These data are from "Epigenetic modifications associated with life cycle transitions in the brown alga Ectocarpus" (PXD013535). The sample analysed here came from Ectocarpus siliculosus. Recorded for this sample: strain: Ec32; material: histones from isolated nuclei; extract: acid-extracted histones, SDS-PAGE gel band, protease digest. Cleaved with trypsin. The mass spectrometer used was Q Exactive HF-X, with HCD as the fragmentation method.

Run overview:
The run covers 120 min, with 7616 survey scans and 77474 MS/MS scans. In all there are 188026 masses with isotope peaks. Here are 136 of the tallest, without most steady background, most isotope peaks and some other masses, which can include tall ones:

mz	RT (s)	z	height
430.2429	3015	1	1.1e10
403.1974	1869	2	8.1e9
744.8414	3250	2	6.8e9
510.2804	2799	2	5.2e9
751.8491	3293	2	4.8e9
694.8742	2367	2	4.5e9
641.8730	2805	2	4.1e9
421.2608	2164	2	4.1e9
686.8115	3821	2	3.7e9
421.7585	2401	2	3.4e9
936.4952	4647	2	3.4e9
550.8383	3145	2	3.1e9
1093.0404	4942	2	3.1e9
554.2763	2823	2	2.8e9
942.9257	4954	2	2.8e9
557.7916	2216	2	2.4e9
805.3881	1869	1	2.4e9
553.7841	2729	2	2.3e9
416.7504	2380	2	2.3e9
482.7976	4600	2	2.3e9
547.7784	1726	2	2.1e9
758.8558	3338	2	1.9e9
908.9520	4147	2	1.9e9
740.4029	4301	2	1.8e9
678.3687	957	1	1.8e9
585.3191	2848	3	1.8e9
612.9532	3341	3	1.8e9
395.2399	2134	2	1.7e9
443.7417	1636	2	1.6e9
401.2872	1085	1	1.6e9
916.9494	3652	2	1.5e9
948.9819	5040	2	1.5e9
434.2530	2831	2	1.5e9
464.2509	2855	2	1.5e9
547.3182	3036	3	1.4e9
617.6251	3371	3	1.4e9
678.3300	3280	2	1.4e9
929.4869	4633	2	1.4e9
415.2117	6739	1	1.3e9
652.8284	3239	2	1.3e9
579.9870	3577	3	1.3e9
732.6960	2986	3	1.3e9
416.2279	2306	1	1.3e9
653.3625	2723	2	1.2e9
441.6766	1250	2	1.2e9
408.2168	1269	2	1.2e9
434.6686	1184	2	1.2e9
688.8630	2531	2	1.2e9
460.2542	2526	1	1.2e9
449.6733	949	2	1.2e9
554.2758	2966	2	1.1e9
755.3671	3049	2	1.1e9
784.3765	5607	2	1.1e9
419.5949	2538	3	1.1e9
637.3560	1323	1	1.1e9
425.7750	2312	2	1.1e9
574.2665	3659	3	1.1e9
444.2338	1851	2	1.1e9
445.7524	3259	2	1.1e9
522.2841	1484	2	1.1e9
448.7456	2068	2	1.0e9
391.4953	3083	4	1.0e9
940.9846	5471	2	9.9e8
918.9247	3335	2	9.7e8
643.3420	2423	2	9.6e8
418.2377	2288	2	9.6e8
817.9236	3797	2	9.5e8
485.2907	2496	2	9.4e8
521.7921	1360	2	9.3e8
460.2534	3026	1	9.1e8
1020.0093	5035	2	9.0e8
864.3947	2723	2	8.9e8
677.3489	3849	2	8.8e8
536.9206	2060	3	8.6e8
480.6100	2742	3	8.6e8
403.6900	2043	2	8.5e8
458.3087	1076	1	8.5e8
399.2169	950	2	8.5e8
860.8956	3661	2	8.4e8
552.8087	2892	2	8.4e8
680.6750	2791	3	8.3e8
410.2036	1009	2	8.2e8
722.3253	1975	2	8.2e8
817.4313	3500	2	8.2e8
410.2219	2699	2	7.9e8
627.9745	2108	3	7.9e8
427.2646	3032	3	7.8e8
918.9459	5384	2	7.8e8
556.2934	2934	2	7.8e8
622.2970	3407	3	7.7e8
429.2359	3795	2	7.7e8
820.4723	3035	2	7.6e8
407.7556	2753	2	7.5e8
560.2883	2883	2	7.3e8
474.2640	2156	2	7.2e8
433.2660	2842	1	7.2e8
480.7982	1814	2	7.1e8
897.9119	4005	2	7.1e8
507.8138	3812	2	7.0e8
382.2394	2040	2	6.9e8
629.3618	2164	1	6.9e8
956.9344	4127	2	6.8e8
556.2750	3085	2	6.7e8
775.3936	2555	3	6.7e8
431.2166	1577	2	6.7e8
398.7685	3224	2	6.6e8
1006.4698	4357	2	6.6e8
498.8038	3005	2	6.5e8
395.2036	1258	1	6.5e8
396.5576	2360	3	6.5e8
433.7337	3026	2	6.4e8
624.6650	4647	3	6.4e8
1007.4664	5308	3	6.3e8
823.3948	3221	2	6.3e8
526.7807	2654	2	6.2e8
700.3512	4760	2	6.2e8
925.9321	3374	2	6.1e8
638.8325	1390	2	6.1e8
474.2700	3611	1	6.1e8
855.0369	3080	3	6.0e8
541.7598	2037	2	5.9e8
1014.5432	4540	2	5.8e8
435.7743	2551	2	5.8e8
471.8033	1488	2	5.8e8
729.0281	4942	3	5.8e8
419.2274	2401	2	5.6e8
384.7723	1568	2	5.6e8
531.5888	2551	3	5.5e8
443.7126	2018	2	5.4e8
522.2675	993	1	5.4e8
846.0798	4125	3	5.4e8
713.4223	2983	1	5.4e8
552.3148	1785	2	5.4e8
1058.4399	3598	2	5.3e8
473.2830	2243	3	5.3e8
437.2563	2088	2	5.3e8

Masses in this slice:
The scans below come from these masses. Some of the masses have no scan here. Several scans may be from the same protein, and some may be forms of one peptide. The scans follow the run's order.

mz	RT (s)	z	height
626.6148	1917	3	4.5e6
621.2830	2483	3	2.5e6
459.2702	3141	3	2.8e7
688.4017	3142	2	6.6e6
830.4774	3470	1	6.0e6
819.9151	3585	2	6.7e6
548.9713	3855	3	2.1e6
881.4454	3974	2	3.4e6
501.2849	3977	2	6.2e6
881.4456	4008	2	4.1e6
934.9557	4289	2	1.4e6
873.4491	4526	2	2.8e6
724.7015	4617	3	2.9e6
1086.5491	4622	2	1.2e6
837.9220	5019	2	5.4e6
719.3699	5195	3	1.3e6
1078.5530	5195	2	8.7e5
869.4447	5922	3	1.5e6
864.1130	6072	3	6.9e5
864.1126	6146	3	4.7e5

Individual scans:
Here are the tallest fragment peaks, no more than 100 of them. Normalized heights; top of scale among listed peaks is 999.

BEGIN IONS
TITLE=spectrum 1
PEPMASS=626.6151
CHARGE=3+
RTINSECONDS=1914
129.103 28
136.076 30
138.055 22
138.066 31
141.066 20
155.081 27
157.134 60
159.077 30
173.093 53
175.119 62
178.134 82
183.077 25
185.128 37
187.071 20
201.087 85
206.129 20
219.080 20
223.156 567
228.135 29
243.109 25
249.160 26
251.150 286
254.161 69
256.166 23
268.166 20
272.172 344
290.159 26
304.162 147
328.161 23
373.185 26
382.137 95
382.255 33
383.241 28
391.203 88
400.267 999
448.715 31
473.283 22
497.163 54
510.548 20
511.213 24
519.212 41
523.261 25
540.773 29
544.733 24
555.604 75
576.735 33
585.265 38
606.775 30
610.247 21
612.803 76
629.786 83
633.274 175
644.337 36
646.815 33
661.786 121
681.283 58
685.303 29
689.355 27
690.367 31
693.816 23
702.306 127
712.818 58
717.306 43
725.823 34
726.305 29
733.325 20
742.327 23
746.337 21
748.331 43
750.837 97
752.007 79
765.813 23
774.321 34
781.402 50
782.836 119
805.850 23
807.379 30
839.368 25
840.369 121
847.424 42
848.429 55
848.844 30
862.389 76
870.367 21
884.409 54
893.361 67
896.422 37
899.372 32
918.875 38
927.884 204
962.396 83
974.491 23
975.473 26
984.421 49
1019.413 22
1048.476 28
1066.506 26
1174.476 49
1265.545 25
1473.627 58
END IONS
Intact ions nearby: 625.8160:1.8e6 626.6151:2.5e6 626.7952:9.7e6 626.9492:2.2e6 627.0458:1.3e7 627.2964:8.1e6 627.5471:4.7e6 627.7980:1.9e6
Potential peptides:
- EAINQGLDEEM(+15.99)GRDER - 99%
From: Pyruvate dehydrogenase E1 component subunit beta (PDH, D8LIJ4)
What each peak is: y10^2+ 633.274, y2 304.162, y11^2+ 661.786, y13^2+ 782.836, y13-64^2+ 750.837, b2 201.087, y11-64^2+ 629.786, y1 175.119, a2 173.093, y12-17^2+ 717.306, y12^2+ 725.823, y13-17^2+ 774.321, y9^2+ 576.735, y10 1265.545, b2-18 183.077, y9-64^2+ 544.733, y12-64^2+ 693.816, y8-18 1019.413
Probably mixed in: HIGTGGMADTRDPDALDHEDPRK/4 at m/z 626.80, with b2 251.150, y3 400.267, b6 523.261, y5 644.337, y6 781.402, b9 840.369, y7 896.422

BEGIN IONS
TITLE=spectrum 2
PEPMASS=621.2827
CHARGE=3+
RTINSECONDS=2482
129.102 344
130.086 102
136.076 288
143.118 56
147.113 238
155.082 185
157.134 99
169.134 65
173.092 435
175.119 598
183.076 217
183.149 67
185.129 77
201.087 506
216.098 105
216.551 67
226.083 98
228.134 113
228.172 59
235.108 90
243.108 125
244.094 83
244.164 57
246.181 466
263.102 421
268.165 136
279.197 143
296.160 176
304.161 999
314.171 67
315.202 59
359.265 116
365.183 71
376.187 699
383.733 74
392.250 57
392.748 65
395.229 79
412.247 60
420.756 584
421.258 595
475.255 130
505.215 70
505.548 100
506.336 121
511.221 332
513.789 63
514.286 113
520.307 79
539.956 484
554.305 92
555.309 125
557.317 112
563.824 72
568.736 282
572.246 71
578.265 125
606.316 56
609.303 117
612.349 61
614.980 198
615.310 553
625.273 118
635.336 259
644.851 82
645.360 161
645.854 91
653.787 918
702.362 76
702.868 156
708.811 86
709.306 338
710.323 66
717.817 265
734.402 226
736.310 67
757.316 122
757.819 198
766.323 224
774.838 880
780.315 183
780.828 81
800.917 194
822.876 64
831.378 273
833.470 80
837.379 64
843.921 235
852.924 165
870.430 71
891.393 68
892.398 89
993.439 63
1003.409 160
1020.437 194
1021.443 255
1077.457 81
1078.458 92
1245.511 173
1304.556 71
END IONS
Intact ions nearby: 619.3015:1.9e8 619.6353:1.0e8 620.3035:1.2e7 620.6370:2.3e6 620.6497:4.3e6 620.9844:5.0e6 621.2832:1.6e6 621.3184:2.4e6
Relative to scan 1, this peptide measures about 16.00 Da lighter. Shared peaks include scan 1's b2, y1 and y2. Shifted by that mass, divided by the ion's charge: scan 1's y9^2+ to 568.736, y10^2+ to 625.273, y11^2+ to 653.787, y12^2+ to 717.817, y13^2+ to 774.838.
Potential peptides:
- EAINQGLDEEMGRDER - 99%
From: Pyruvate dehydrogenase E1 component subunit beta (PDH, D8LIJ4)
What each peak is: y2 304.161, y11^2+ 653.787, y13^2+ 774.838, y1 175.119, b2 201.087, a2 173.092, y12-17^2+ 709.306, y8^2+ 511.221, y9^2+ 568.736, y14^2+ 831.378, y12^2+ 717.817, y8 1021.443, y13-17^2+ 766.323, b2-18 183.076, b3-18 296.160, y15^3+ 578.265, y10^2+ 625.273, y7 892.398, y12-18^2+ 708.811, b3 314.171
Probably mixed in: NEGRDYVGEGPEILRR/3 at m/z 620.65, with b2 244.094, b5 572.246, b8 891.393, b9 1020.437, b10 1077.457

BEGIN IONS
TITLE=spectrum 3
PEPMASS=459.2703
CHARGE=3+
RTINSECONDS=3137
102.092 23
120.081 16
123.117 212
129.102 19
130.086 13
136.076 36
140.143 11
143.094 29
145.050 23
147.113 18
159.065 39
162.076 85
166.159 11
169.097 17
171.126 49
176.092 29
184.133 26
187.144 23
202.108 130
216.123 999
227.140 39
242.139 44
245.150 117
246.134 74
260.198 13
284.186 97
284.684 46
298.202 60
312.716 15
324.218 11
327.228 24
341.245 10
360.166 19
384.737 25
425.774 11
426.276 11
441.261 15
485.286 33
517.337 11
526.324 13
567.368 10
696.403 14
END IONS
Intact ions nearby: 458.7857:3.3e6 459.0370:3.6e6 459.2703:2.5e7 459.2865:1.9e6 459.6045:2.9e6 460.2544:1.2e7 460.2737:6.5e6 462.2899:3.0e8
Potential peptides:
- TLRPLDYGTVIK - 90%
From: Pyruvate dehydrogenase E1 component subunit beta (PDH, D8LIJ4)
What each peak is: immonium Y 136.076, a2 187.144, y1-18 129.102, y1 147.113, b6 696.403, y2 260.198, y1-17 130.086, y5 517.337

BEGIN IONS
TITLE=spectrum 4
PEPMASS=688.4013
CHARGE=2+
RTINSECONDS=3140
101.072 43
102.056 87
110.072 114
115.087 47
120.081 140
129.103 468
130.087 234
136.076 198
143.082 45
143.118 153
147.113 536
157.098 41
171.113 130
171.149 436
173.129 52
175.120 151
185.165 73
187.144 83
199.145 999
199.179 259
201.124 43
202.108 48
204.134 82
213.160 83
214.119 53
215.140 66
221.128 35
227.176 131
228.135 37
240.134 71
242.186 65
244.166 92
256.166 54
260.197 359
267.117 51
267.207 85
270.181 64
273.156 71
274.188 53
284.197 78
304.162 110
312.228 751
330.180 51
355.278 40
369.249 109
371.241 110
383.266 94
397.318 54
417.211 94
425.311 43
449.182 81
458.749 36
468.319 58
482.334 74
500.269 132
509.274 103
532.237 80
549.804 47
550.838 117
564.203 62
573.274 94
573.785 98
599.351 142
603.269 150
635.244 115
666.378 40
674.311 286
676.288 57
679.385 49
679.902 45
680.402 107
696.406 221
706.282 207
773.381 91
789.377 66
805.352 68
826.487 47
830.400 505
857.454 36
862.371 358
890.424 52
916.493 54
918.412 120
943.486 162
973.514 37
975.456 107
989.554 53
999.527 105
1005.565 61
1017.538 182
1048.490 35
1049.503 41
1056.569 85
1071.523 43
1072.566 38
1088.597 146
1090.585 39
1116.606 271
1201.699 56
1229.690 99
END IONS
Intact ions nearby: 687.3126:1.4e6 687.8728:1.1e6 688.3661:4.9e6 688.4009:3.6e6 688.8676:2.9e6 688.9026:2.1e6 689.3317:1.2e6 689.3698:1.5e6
Same neutral mass as scan 3, at another charge and at about the same time. The peaks in common include that scan's b6, y1 and y2.
Potential peptides:
- TLRPLDYGTVIK - 99%
From: Pyruvate dehydrogenase E1 component subunit beta (PDH, D8LIJ4)
What each peak is: y1 147.113, y1-18 129.103, y2 260.197, b10 1116.606, y1-17 130.087, b6 696.406, immonium Y 136.076, b9 1017.538, b9-18^2+ 500.269, b3 371.241, y6 680.402, b9-18 999.527, b9^2+ 509.274, b11 1229.690, a2 187.144, b2 215.140, y2-18 242.186, y9 1005.565, a11 1201.699, b8 916.493, b10-18^2+ 549.804, b8^2+ 458.749

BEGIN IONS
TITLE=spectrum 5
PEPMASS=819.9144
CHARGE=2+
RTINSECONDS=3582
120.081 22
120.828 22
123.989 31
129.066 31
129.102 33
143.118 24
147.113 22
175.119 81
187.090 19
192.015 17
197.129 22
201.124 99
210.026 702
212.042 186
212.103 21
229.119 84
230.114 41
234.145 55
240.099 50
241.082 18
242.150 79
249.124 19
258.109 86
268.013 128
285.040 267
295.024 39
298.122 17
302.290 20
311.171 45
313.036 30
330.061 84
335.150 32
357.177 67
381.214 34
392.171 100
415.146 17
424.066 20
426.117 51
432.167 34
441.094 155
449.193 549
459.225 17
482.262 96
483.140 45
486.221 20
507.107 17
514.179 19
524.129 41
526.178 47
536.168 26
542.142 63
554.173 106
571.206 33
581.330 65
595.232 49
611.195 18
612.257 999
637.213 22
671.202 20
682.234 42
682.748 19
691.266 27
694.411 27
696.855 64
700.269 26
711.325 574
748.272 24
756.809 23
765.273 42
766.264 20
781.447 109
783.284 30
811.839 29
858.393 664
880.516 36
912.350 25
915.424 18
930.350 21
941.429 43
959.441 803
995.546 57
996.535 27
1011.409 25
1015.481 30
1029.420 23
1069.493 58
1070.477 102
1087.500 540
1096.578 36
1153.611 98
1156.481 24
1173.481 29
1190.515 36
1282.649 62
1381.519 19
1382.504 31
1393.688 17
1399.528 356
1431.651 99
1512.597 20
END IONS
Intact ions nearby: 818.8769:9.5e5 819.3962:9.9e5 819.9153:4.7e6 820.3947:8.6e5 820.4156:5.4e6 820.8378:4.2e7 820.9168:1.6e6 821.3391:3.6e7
Potential peptides:
- VEQEGTDVSIVTFSK - 99%
From: Pyruvate dehydrogenase E1 component subunit beta (PDH, D8LIJ4)
What each peak is: b8 858.393, y7 781.447, a2 201.124, y11 1153.611, y4 482.262, b2 229.119, b3 357.177, y5 581.330, y13-18^2+ 696.855, y12 1282.649, y9 995.546, y2 234.145, y8 880.516, y3 381.214, y1-18 129.102, y6 694.411, immonium F 120.081, y1 147.113, b4 486.221, y13-17 1393.688

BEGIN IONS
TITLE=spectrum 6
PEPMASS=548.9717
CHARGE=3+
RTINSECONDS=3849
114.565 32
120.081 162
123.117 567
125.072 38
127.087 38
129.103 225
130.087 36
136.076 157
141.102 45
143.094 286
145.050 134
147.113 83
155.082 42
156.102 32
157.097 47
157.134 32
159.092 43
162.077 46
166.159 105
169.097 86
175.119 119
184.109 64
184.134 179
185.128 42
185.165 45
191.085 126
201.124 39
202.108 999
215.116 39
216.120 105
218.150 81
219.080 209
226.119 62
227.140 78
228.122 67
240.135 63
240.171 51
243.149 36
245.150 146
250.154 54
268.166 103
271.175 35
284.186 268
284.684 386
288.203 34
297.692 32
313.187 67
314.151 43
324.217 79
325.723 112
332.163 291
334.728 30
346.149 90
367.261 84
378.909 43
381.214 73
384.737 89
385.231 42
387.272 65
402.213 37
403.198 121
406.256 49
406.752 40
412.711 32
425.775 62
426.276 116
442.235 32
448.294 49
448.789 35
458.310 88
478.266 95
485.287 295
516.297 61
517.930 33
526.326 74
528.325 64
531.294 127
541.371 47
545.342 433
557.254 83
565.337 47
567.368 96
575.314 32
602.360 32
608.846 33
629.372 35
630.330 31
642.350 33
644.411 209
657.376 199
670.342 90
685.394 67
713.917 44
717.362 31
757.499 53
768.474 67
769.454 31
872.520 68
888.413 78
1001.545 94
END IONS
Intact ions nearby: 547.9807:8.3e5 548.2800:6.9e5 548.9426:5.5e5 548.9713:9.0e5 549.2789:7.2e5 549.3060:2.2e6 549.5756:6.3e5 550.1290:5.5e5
Potential peptides:
- M(+15.99)ALPSKEDIVSAVLR - 99%
From: Pyruvate dehydrogenase E1 component subunit beta (PDH, D8LIJ4)
What each peak is: y5 545.342, b3 332.163, b2 219.080, y6 644.411, y12^2+ 657.376, a2 191.085, y1 175.119, b3-64 268.166, internal-PSKEDI 670.342, y4 458.310, internal-PSKED 557.254, b8 888.413, y8 872.520, internal-PSK 313.187, y3 387.272, y7 757.499, y10^2+ 565.337, y13^2+ 713.917, b3-18 314.151, b2-64 155.082, y2-17 271.175, y2 288.203, y11^2+ 608.846

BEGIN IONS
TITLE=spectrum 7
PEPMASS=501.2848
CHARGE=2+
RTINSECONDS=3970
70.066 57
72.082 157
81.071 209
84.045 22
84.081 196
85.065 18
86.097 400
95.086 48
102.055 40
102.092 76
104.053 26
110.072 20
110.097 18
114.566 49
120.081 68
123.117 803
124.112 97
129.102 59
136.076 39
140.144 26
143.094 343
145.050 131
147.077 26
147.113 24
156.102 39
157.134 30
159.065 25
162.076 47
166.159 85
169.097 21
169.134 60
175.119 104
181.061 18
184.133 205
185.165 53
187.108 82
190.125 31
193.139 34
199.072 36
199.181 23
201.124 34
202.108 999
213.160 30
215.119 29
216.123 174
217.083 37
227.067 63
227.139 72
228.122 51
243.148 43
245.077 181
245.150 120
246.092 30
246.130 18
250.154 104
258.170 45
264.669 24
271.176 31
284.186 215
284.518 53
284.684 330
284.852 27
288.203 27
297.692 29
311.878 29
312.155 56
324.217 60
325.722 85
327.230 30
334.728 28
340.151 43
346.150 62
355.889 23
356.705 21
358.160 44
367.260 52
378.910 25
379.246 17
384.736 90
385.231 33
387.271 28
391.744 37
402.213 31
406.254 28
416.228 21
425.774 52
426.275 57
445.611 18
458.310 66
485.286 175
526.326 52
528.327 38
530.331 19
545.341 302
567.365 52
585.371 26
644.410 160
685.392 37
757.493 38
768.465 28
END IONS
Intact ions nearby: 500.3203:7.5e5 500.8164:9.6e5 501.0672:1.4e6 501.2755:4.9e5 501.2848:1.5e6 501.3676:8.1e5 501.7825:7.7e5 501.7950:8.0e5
Compared with scan 6, the neutral mass is about 643.34 Da lighter. Shared peaks include that scan's y1, y2, y3, y4, y5, y6 and y7. Shifted by that mass: scan 6's b8 to 245.077 (b2 here).
Potential peptides:
- EDIVSAVLR - 99%
From: Pyruvate dehydrogenase E1 component subunit beta (PDH, D8LIJ4)
What each peak is: immonium L/I 86.097, y5 545.341, b2 245.077, y6 644.410, immonium V 72.082, y1 175.119, y4 458.310, b2-18 227.067, b3 358.160, b3-18 340.151, a1 102.055, y7 757.493, a2 217.083, y2-17 271.176, y3 387.271, y2 288.203, immonium E-18 84.045

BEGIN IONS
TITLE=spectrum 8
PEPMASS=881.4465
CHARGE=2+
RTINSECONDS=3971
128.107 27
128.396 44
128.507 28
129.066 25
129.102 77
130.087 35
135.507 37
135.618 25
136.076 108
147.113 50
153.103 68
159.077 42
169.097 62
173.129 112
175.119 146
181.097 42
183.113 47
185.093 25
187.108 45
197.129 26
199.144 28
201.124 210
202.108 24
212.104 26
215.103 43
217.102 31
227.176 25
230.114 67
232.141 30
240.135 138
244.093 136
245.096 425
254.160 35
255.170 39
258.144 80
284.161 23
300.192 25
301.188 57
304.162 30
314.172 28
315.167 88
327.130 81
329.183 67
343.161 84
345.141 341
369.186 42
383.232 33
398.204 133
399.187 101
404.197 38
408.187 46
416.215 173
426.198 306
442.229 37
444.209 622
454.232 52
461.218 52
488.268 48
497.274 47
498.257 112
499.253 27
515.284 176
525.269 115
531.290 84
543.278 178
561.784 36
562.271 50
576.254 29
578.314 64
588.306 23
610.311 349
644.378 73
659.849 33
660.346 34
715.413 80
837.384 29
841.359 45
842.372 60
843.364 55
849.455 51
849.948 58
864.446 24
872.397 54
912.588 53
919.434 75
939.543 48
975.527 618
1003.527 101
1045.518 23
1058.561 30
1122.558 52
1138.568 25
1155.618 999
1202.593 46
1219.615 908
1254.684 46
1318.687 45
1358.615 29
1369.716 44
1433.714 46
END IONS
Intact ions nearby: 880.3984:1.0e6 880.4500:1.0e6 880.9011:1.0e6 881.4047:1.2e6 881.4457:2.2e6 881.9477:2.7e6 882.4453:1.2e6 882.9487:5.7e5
Potential peptides:
- VTGADVPM(+15.99)PYALNLER - 99%
From: Pyruvate dehydrogenase E1 component subunit beta (PDH, D8LIJ4)
What each peak is: y10-64 1155.618, y10 1219.615, b5 444.209, y8 975.527, internal-PM(+15.99) 245.096, y10^2+ 610.311, internal-TGAD 345.141, b5-18 426.198, b2 201.124, b6 543.278, a6 515.284, a5 416.215, y1 175.119, b3-18 240.135, internal-GAD 244.093, b6-18 525.269, a2 173.129, immonium Y 136.076, internal-GADV 343.161, y4 531.290, y6 715.413, b3 258.144, y5 644.378, b4 329.183, internal-TGA 230.114, y10-64^2+ 578.314, a4 301.188, y9 1122.558, y8^2+ 488.268, b2-18 183.113, y12 1433.714, y11-64 1254.684, y10-17 1202.593, y11 1318.687, internal-DV-28 187.108, y12-64 1369.716, internal-DV 215.103, internal-TG 159.077, y9^2+ 561.784, y11^2+ iso1 660.346, y11^2+ 659.849, internal-PM(+15.99)-28 217.102, y9-64 1058.561, y2 304.162, internal-PM(+15.99)PYA 576.254, internal-VP 197.129, internal-TGA-18 212.104, internal-GA 129.066

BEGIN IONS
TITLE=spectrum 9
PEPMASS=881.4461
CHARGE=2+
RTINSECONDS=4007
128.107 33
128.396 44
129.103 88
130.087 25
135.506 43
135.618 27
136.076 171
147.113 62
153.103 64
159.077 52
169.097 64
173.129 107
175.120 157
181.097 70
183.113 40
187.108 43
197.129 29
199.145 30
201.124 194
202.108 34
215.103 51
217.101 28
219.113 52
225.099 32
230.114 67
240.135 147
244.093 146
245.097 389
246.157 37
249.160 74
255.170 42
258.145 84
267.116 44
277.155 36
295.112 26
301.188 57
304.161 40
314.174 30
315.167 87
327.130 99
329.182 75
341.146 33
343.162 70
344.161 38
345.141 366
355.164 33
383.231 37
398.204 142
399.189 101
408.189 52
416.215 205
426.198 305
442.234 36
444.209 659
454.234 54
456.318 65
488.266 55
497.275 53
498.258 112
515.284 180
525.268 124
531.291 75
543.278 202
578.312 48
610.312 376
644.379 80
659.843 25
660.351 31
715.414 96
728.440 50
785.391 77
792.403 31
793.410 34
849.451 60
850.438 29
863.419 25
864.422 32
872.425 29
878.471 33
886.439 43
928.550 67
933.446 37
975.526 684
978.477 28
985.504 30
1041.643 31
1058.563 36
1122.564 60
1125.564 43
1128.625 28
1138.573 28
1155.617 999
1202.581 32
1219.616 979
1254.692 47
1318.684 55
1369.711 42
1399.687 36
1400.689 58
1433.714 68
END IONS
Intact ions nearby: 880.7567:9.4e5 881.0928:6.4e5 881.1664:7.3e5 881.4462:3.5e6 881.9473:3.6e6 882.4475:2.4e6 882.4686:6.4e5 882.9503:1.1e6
Same precursor as scan 8. Shared peaks include that scan's y8, y8^2+, y9, y10, y10^2+, y11, y11^2+ and y12.
Potential peptides:
- VTGADVPM(+15.99)PYALNLER - 99%
From: Pyruvate dehydrogenase E1 component subunit beta (PDH, D8LIJ4)
What each peak is: y10-64 1155.617, y10 1219.616, y8 975.526, b5 444.209, internal-PM(+15.99) 245.097, y10^2+ 610.312, internal-TGAD 345.141, b5-18 426.198, a5 416.215, b6 543.278, b2 201.124, a6 515.284, immonium Y 136.076, y1 175.120, b3-18 240.135, internal-GAD 244.093, b6-18 525.268, a2 173.129, y6 715.414, b3 258.145, y5 644.379, b4 329.182, y4 531.291, internal-GADV 343.162, y12 1433.714, internal-TGA 230.114, prec-64^2+ 849.451, y9 1122.564, a4 301.188, y8^2+ 488.266, y11 1318.684, internal-TG 159.077, internal-DV 215.103, y10-64^2+ 578.312, y11-64 1254.692, internal-DV-28 187.108, y12-64 1369.711, b2-18 183.113, y2 304.161, y9-64 1058.563, y7 878.471, y10-17 1202.581, internal-VP 197.129, internal-PM(+15.99)-28 217.101, y11^2+ 659.843
Probably mixed in: FALPQGATRDDVELM(+15.99)VTPDNNGLR/3 at m/z 882.44, with b2 219.113, y7 785.391, y8 886.439, y9 985.504, b13 1400.689

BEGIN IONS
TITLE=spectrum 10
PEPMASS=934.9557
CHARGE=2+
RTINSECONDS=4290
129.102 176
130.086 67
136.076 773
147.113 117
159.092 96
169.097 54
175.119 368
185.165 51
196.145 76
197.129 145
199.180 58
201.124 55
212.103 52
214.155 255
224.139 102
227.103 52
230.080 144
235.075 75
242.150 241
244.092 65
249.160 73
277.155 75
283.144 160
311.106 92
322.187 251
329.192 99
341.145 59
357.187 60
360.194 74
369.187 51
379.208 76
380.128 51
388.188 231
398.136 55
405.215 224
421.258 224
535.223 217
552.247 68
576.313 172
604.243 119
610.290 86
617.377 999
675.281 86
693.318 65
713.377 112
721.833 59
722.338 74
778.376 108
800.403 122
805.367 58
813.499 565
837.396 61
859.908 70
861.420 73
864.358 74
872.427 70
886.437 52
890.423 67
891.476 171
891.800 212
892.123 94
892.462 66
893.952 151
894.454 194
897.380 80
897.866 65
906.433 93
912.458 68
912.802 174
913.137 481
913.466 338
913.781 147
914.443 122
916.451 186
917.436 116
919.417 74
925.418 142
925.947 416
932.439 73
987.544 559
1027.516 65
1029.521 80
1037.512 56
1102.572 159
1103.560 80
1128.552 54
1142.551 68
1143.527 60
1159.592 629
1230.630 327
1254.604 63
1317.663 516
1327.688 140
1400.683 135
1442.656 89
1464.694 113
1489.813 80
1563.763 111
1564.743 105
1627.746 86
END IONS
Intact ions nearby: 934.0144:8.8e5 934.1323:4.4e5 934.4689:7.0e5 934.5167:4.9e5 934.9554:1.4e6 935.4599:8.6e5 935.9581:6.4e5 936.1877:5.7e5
Potential peptides:
- QLYM(+15.99)SAGDC(+71.04)PVPVVFR - 90%
From: Pyruvate dehydrogenase E1 component subunit beta (PDH, D8LIJ4)
What each peak is: y5 617.377, immonium Y 136.076, y10 1159.592, y7 813.499, y8 987.544, y12 1317.663, prec-18^2+ 925.947, y1 175.119, y11 1230.630, a2 214.155, y2 322.187, b2 242.150, b3-17 388.188, y3 421.258, b3 405.215, b4-17 535.223, y9 1102.572, internal-PV 197.129, y13 1464.694, y14-64 1563.763, b2-18 224.139, internal-YM(+15.99) 311.106, internal-M(+15.99)S 235.075, internal-LY 277.155, b8-18 864.358, internal-LY-28 249.160, b4 552.247, internal-AGD 244.092, internal-YM(+15.99)S 398.136, internal-YM(+15.99)S-18 380.128

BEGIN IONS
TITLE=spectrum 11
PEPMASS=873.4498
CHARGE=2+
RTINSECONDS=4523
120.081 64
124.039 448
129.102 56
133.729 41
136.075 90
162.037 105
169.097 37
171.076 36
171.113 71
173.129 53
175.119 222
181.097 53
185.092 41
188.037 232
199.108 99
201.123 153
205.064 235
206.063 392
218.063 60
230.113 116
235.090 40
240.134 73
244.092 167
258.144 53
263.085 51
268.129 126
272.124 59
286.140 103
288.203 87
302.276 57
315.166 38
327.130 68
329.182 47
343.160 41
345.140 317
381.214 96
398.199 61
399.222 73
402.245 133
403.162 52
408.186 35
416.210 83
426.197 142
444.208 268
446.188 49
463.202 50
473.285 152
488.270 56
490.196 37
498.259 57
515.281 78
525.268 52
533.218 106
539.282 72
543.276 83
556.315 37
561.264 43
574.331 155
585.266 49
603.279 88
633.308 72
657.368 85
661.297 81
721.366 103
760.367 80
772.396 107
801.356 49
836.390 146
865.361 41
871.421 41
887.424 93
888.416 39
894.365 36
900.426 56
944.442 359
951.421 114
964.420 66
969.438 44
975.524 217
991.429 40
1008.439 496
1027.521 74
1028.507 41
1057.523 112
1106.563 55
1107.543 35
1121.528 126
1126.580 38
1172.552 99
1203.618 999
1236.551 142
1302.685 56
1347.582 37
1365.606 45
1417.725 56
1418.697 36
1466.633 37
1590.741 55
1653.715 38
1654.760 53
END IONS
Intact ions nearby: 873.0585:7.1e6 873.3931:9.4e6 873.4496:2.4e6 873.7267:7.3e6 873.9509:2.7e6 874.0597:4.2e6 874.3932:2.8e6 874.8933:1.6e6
Against scan 9, the neutral mass is about 15.99 Da lighter. Shared peaks include that scan's b2, b3, b4, b5, b6, y1, y8 and y8^2+. Moved by the same mass: that scan's y9 to 1106.563, y10 to 1203.618, y11 to 1302.685.
Potential peptides:
- VTGADVPMPYALNLER - 99%
From: Pyruvate dehydrogenase E1 component subunit beta (PDH, D8LIJ4)
What each peak is: y10 1203.618, internal-TGAD 345.140, b5 444.208, y1 175.119, y8 975.524, internal-GAD 244.092, b2 201.123, b5-18 426.197, internal-TGA 230.113, internal-ADV 286.140, immonium Y 136.075, b6 543.276, a5 416.210, a6 515.281, b3-18 240.134, y8^2+ 488.270, y11 1302.685, y9 1106.563, a2 173.129, b3 258.144, b6-18 525.268, internal-MPYA 463.202, b4 329.182, internal-GADV 343.160

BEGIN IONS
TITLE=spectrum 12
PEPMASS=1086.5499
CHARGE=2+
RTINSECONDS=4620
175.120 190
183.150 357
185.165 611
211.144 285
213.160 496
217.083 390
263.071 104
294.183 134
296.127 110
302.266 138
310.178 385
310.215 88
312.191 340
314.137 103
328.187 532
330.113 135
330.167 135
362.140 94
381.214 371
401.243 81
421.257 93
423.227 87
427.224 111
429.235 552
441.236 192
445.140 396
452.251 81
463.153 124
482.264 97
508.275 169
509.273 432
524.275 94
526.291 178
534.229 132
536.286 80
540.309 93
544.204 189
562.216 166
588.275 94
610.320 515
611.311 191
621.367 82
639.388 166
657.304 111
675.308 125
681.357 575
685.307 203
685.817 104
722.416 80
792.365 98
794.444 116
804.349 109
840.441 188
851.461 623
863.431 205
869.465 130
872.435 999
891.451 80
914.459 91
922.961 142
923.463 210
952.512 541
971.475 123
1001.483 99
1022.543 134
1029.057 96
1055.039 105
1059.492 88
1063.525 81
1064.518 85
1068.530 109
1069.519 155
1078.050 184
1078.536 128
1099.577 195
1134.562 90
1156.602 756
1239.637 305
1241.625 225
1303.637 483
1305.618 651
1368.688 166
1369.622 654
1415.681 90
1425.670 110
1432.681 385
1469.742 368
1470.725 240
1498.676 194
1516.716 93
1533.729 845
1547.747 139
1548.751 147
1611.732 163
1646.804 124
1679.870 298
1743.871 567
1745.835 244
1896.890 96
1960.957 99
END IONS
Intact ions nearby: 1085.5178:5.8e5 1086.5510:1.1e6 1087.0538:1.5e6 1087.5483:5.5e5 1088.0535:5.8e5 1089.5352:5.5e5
Potential peptides:
- VIDTPITEM(+15.99)GFTGLATGAAYK - 99%
From: Pyruvate dehydrogenase E1 component subunit beta (PDH, D8LIJ4)
What each peak is: y17^2+ 872.435, y15 1533.729, y12 1156.602, y9 851.461, a2 185.165, y7 681.357, y17 1743.871, b4 429.235, y10 952.512, b3 328.187, y6 610.320, b2 213.160, y13 1303.637, y5 509.273, internal-DT 217.083, y2 310.178, y14 1432.681, y3 381.214, internal-PI-28 183.150, internal-TPI 312.191, y13-64 1239.637, y17-64 1679.870, internal-PI 211.144, y18^2+ iso1 923.463, y17-18^2+ 863.431, y11 1099.577, internal-PITE 441.236, y17-64^2+ 840.441, b5 526.291, b5-18 508.275, y14-64 1368.688, y18^2+ 922.961, internal-IDT 330.167, internal-TPI-18 294.183, b8 869.465, y16 1646.804, y19-18^2+ 971.475, y8 794.444, internal-DTP-18 296.127, internal-DTP 314.137, b6-18 621.367, y4 452.251, a4 401.243, b7-18 722.416

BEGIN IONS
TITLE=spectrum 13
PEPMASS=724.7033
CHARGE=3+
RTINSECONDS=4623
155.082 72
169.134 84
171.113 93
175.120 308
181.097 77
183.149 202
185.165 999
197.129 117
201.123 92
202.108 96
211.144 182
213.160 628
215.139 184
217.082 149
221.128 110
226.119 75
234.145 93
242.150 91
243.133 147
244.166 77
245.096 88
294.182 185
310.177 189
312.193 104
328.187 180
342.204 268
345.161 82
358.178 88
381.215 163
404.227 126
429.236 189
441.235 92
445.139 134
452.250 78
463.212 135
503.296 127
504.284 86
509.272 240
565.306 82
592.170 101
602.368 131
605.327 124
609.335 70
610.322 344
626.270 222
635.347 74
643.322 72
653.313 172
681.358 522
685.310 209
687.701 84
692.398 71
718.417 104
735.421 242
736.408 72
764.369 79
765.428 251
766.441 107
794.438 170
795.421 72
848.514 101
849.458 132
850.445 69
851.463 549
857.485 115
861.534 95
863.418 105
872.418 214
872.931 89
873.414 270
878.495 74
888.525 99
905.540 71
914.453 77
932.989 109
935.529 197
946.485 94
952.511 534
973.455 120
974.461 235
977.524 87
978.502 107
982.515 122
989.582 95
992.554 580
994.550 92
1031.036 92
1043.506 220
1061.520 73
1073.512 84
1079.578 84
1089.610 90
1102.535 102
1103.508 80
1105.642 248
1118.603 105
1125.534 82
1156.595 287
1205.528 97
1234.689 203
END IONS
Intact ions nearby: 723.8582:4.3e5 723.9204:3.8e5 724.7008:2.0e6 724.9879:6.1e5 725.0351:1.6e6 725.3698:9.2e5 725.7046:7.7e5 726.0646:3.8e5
Same neutral mass as scan 12, at another charge and at about the same time. Shared peaks include scan 12's y4, y5, y6, y7, y8, y9, y10 and y12.
Potential peptides:
- VIDTPITEM(+15.99)GFTGLATGAAYK - 99%
From: Pyruvate dehydrogenase E1 component subunit beta (PDH, D8LIJ4)
What each peak is: a2 185.165, b2 213.160, y9 851.463, y10 952.511, y7 681.358, y6 610.322, y12 1156.595, y5 509.272, b4 429.236, y2 310.177, internal-TPI-18 294.182, b3 328.187, y8 794.438, y3 381.215, internal-TPI 312.193, internal-PITE 441.235, internal-GLA 242.150, b10 1073.512, y4 452.250, y18-17^2+ 914.453, y13-18^2+ 643.322

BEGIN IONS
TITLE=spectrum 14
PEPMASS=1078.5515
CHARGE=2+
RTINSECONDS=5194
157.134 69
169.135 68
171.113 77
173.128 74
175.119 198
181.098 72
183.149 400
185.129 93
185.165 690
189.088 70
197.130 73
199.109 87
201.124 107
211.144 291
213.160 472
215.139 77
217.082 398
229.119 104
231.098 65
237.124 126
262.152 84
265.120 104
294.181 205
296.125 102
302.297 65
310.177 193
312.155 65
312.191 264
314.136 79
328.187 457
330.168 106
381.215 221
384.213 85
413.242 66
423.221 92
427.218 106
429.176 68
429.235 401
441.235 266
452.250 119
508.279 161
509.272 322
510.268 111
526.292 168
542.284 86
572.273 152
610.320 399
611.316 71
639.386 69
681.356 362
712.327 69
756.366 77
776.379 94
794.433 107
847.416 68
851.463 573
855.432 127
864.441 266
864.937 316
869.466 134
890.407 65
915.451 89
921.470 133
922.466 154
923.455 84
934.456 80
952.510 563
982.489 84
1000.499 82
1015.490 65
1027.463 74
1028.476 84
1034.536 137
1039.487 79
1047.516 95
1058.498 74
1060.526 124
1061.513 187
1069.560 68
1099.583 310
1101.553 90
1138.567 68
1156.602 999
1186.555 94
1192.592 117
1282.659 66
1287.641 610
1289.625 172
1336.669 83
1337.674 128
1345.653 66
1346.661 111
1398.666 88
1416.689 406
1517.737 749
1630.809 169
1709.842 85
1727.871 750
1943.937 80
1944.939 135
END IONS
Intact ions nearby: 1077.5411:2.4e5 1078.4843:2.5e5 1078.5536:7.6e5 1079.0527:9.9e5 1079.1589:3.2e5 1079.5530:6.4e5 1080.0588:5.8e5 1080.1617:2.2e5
Against scan 12, this peptide measures about 16.00 Da lighter. Recurring here: that scan's y5, y6, y7, y8, y9, y10, y11 and y12. Moved by the same mass: scan 12's y13 to 1287.641, y14 to 1416.689, y15 to 1517.737, y16 to 1630.809, y17 to 1727.871.
Potential peptides:
- VIDTPITEMGFTGLATGAAYK - 99%
From: Pyruvate dehydrogenase E1 component subunit beta (PDH, D8LIJ4)
What each peak is: y12 1156.602, y17 1727.871, y15 1517.737, a2 185.165, y13 1287.641, y9 851.463, y10 952.510, b2 213.160, b3 328.187, y14 1416.689, b4 429.235, internal-PI-28 183.149, y6 610.320, internal-DT 217.082, y7 681.356, y5 509.272, y17^2+ iso1 864.937, y11 1099.583, internal-PI 211.144, internal-PITE 441.235, y17^2+ 864.441, internal-TPI 312.191, y3 381.215, internal-TPI-18 294.181, y2 310.177, y16 1630.809, b5 526.292, b5-18 508.279, internal-PITEM 572.273, y19 iso1 1944.939, b8 869.466, y17-18^2+ 855.432, y4 452.250, internal-ID-28 201.124, y8 794.433, internal-IDTP 427.218, internal-IDT 330.168, internal-ID 229.119, internal-DTP-18 296.125, internal-LA 185.129, y14-18 1398.666, internal-TP 199.109, y17-18 1709.842, b9-18 982.489, b9 1000.499, y19 1943.937, internal-DTP 314.136, internal-IT 215.139, internal-GL 171.113, internal-IT-18 197.130, internal-TP-18 181.098, internal-DT-28 189.088, internal-LA-28 157.134, prec-18^2+ 1069.560, internal-TPIT 413.242, internal-IDT-18 312.155, internal-TE 231.098

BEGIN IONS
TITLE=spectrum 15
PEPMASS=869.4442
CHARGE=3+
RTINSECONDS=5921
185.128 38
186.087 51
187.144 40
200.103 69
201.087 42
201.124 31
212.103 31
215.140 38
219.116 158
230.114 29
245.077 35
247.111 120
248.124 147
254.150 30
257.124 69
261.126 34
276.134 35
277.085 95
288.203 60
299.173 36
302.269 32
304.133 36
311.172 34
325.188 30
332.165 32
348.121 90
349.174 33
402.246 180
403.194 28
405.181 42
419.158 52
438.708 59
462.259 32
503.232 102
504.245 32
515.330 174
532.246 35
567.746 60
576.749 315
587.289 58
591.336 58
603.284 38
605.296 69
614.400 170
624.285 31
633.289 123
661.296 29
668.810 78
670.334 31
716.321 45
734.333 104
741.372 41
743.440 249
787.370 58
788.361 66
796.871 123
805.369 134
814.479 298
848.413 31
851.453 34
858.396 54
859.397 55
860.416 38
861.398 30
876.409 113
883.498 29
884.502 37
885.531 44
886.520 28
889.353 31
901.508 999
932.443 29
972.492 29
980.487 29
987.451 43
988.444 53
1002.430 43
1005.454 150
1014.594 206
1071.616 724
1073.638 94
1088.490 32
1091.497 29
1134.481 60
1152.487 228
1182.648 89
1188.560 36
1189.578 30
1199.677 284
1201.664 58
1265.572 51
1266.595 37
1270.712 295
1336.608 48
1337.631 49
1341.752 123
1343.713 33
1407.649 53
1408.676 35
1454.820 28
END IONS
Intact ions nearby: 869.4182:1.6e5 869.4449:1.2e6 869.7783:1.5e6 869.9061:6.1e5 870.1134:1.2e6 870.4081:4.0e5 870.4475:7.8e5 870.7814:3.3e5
Potential peptides:
- M(+15.99)VGTSLEAAEM(+15.99)LAAQGISAEVINLR - 99%
From: Pyruvate dehydrogenase E1 component subunit beta (PDH, D8LIJ4)
What each peak is: y8 901.508, y10 1071.616, y7 814.479, y12 1270.712, y11 1199.677, y6 743.440, b11 1152.487, y9 1014.594, y3 402.246, y4 515.330, y5 614.400, a2 219.116, b10 1005.454, b8 805.369, y13 1341.752, b2 247.111, b9 876.409, b7 734.333, internal-EM(+15.99) 277.085, internal-AEM(+15.99) 348.121, y11-17 1182.648, internal-AQ 200.103, internal-AQG 257.124, b6 605.296, b11-18 1134.481, y2 288.203, b6-18 587.289, b8-18 787.370, y11-18^2+ 591.336, b9-18 iso1 859.397, b9-18 858.396, b14 1407.649, internal-AAEM(+15.99) 419.158, internal-QG 186.087, b12 1265.572, b13 1336.608, b7-18 716.321, b10-18 987.451, internal-EA 201.087, b4 405.181, internal-LA 185.128, b3 304.133, internal-QGI 299.173, a3 276.134, internal-M(+15.99)L 261.126, b11-64 1088.490, internal-M(+15.99)LA 332.165, a9 848.413, internal-SL 201.124, y8-18 883.498, y14 1454.820

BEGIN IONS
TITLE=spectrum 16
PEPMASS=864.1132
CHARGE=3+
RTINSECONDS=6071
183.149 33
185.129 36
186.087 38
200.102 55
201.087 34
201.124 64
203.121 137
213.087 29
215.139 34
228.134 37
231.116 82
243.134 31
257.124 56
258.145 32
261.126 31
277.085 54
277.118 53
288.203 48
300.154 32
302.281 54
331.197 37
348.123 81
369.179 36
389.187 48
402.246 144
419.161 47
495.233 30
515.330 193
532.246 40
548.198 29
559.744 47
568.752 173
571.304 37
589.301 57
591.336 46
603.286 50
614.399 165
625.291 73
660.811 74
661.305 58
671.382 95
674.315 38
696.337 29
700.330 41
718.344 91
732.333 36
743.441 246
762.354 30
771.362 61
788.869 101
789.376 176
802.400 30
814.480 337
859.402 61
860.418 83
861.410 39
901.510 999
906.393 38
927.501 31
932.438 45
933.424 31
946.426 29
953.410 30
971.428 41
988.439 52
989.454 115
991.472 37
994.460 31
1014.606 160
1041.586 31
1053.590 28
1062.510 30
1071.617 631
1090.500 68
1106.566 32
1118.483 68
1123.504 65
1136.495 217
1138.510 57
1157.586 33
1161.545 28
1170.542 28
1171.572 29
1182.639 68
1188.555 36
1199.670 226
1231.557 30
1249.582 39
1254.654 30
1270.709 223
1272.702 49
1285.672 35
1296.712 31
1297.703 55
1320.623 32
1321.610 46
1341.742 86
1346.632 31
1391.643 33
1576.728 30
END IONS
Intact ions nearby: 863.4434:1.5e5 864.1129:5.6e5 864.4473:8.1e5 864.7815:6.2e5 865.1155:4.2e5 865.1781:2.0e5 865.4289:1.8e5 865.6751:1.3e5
Compared with scan 15, the neutral mass is about 15.99 Da lighter. The peaks in common include scan 15's y5, y6, y7, y8, y10, y11, y12 and y13. Shifted by that mass: that scan's b2 to 231.116, b4 to 389.187, b6 to 589.301, b7 to 718.344, b8 to 789.376.
Potential peptides:
- MVGTSLEAAEM(+15.99)LAAQGISAEVINLR - 99%
From: Pyruvate dehydrogenase E1 component subunit beta (PDH, D8LIJ4)
What each peak is: y8 901.510, y10 1071.617, y7 814.480, y6 743.441, y11 1199.670, y12 1270.709, b11 1136.495, y4 515.330, b8 789.376, y5 614.399, y3 402.246, a2 203.121, b10 989.454, y13^2+ 671.382, b7 718.344, y13 1341.742, b9 860.418, b2 231.116, internal-AEM(+15.99) 348.123, y11-17 1182.639, b11-18 1118.483, internal-SL 201.124, b8-18 771.362, b6 589.301, internal-AQG 257.124, internal-AQ 200.102, internal-EM(+15.99) 277.085, y2 288.203, b4 389.187, internal-AAEM(+15.99) 419.161, y11-18^2+ 591.336, b7-18 700.330, b12 1249.582, internal-QG 186.087, internal-IN 228.134, internal-LA 185.129, internal-LE-28 215.139, internal-EA 201.087, b14 1391.643, internal-VGT 258.145, b13 1320.623, internal-AEV 300.154, internal-LE 243.134, internal-M(+15.99)L 261.126, b12-18 1231.557, b16 1576.728

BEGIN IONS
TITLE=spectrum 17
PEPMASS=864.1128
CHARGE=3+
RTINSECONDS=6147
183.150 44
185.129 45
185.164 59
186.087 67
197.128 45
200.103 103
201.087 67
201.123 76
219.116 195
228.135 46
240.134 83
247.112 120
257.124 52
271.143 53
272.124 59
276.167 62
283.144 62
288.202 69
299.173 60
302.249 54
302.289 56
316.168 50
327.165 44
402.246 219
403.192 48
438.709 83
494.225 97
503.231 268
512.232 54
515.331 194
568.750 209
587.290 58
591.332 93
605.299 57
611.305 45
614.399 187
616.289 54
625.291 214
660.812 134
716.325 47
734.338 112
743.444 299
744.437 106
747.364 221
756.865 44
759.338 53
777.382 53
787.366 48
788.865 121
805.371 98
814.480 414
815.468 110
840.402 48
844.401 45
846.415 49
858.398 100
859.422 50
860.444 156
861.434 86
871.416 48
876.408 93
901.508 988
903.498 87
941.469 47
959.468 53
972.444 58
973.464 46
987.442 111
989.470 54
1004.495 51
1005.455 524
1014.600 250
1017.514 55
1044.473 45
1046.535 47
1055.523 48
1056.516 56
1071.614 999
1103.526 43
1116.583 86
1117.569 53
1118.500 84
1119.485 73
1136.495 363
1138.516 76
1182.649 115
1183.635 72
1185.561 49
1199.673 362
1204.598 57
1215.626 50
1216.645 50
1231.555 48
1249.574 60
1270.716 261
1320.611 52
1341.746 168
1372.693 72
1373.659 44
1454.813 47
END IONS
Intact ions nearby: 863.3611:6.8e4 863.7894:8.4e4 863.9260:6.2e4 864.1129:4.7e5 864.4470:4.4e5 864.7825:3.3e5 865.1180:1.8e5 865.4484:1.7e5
Same precursor as scan 16. A modification may sit on another residue here, which would move the fragments between the two sites. Recurring here: that scan's y5, y6, y7, y8, y10, y11, y12 and y13.
Potential peptides:
- M(+15.99)VGTSLEAAEMLAAQGISAEVINLR - 99%
From: Pyruvate dehydrogenase E1 component subunit beta (PDH, D8LIJ4)
What each peak is: y10 1071.614, y8 901.508, b10 1005.455, y7 814.480, b11 1136.495, y11 1199.673, y6 743.444, y12 1270.716, y9 1014.600, y3 402.246, a2 219.116, y4 515.331, y5 614.399, y13 1341.746, b2 247.112, y11-17 1182.649, b7 734.338, b10-18 987.442, internal-AQ 200.103, b9-18 858.398, b8 805.371, b9 876.408, y11-18^2+ 591.332, b11-18 1118.500, b3-64 240.134, internal-SL 201.123, y2 288.202, internal-QG 186.087, internal-EA 201.087, internal-QGI 299.173, b12 1249.574, internal-EAA 272.124, b6-18 587.290, b6 605.299, a8 777.382, b13 1320.611, internal-AQG 257.124, internal-MLA 316.168, b12-18 1231.555, b8-18 787.366, y14 1454.813, b7-18 716.325, internal-IN 228.135, internal-LA 185.129, b14-18 1373.659

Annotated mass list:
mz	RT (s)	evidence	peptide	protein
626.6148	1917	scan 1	EAINQGLDEEM(+15.99)GRDER	PDH
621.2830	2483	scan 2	EAINQGLDEEMGRDER	PDH
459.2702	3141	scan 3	TLRPLDYGTVIK	PDH
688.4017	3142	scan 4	TLRPLDYGTVIK	PDH
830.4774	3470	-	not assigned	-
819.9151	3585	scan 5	VEQEGTDVSIVTFSK	PDH
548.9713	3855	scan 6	M(+15.99)ALPSKEDIVSAVLR	PDH
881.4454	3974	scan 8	VTGADVPM(+15.99)PYALNLER	PDH
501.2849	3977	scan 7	EDIVSAVLR	PDH
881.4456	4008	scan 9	VTGADVPM(+15.99)PYALNLER	PDH
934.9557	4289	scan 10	QLYM(+15.99)SAGDC(+71.04)PVPVVFR	PDH
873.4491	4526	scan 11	VTGADVPMPYALNLER	PDH
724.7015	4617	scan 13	VIDTPITEM(+15.99)GFTGLATGAAYK	PDH
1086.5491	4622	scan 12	VIDTPITEM(+15.99)GFTGLATGAAYK	PDH
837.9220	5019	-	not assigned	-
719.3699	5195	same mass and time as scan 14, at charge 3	VIDTPITEMGFTGLATGAAYK	PDH
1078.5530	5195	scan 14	VIDTPITEMGFTGLATGAAYK	PDH
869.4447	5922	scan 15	M(+15.99)VGTSLEAAEM(+15.99)LAAQGISAEVINLR	PDH
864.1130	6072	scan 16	MVGTSLEAAEM(+15.99)LAAQGISAEVINLR	PDH
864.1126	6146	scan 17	M(+15.99)VGTSLEAAEMLAAQGISAEVINLR	PDH

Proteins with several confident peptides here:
- Scans 1, 2, 3, 4, 5, 6, 7, 8, 9, 10, 11, 12, 13, 14, 15, 16 and 17: 9 peptides of Pyruvate dehydrogenase E1 component subunit beta (PDH, D8LIJ4). These scans cover residues 39-54, 84-104, 132-147, 232-283 and 326-356 of its 362 residues.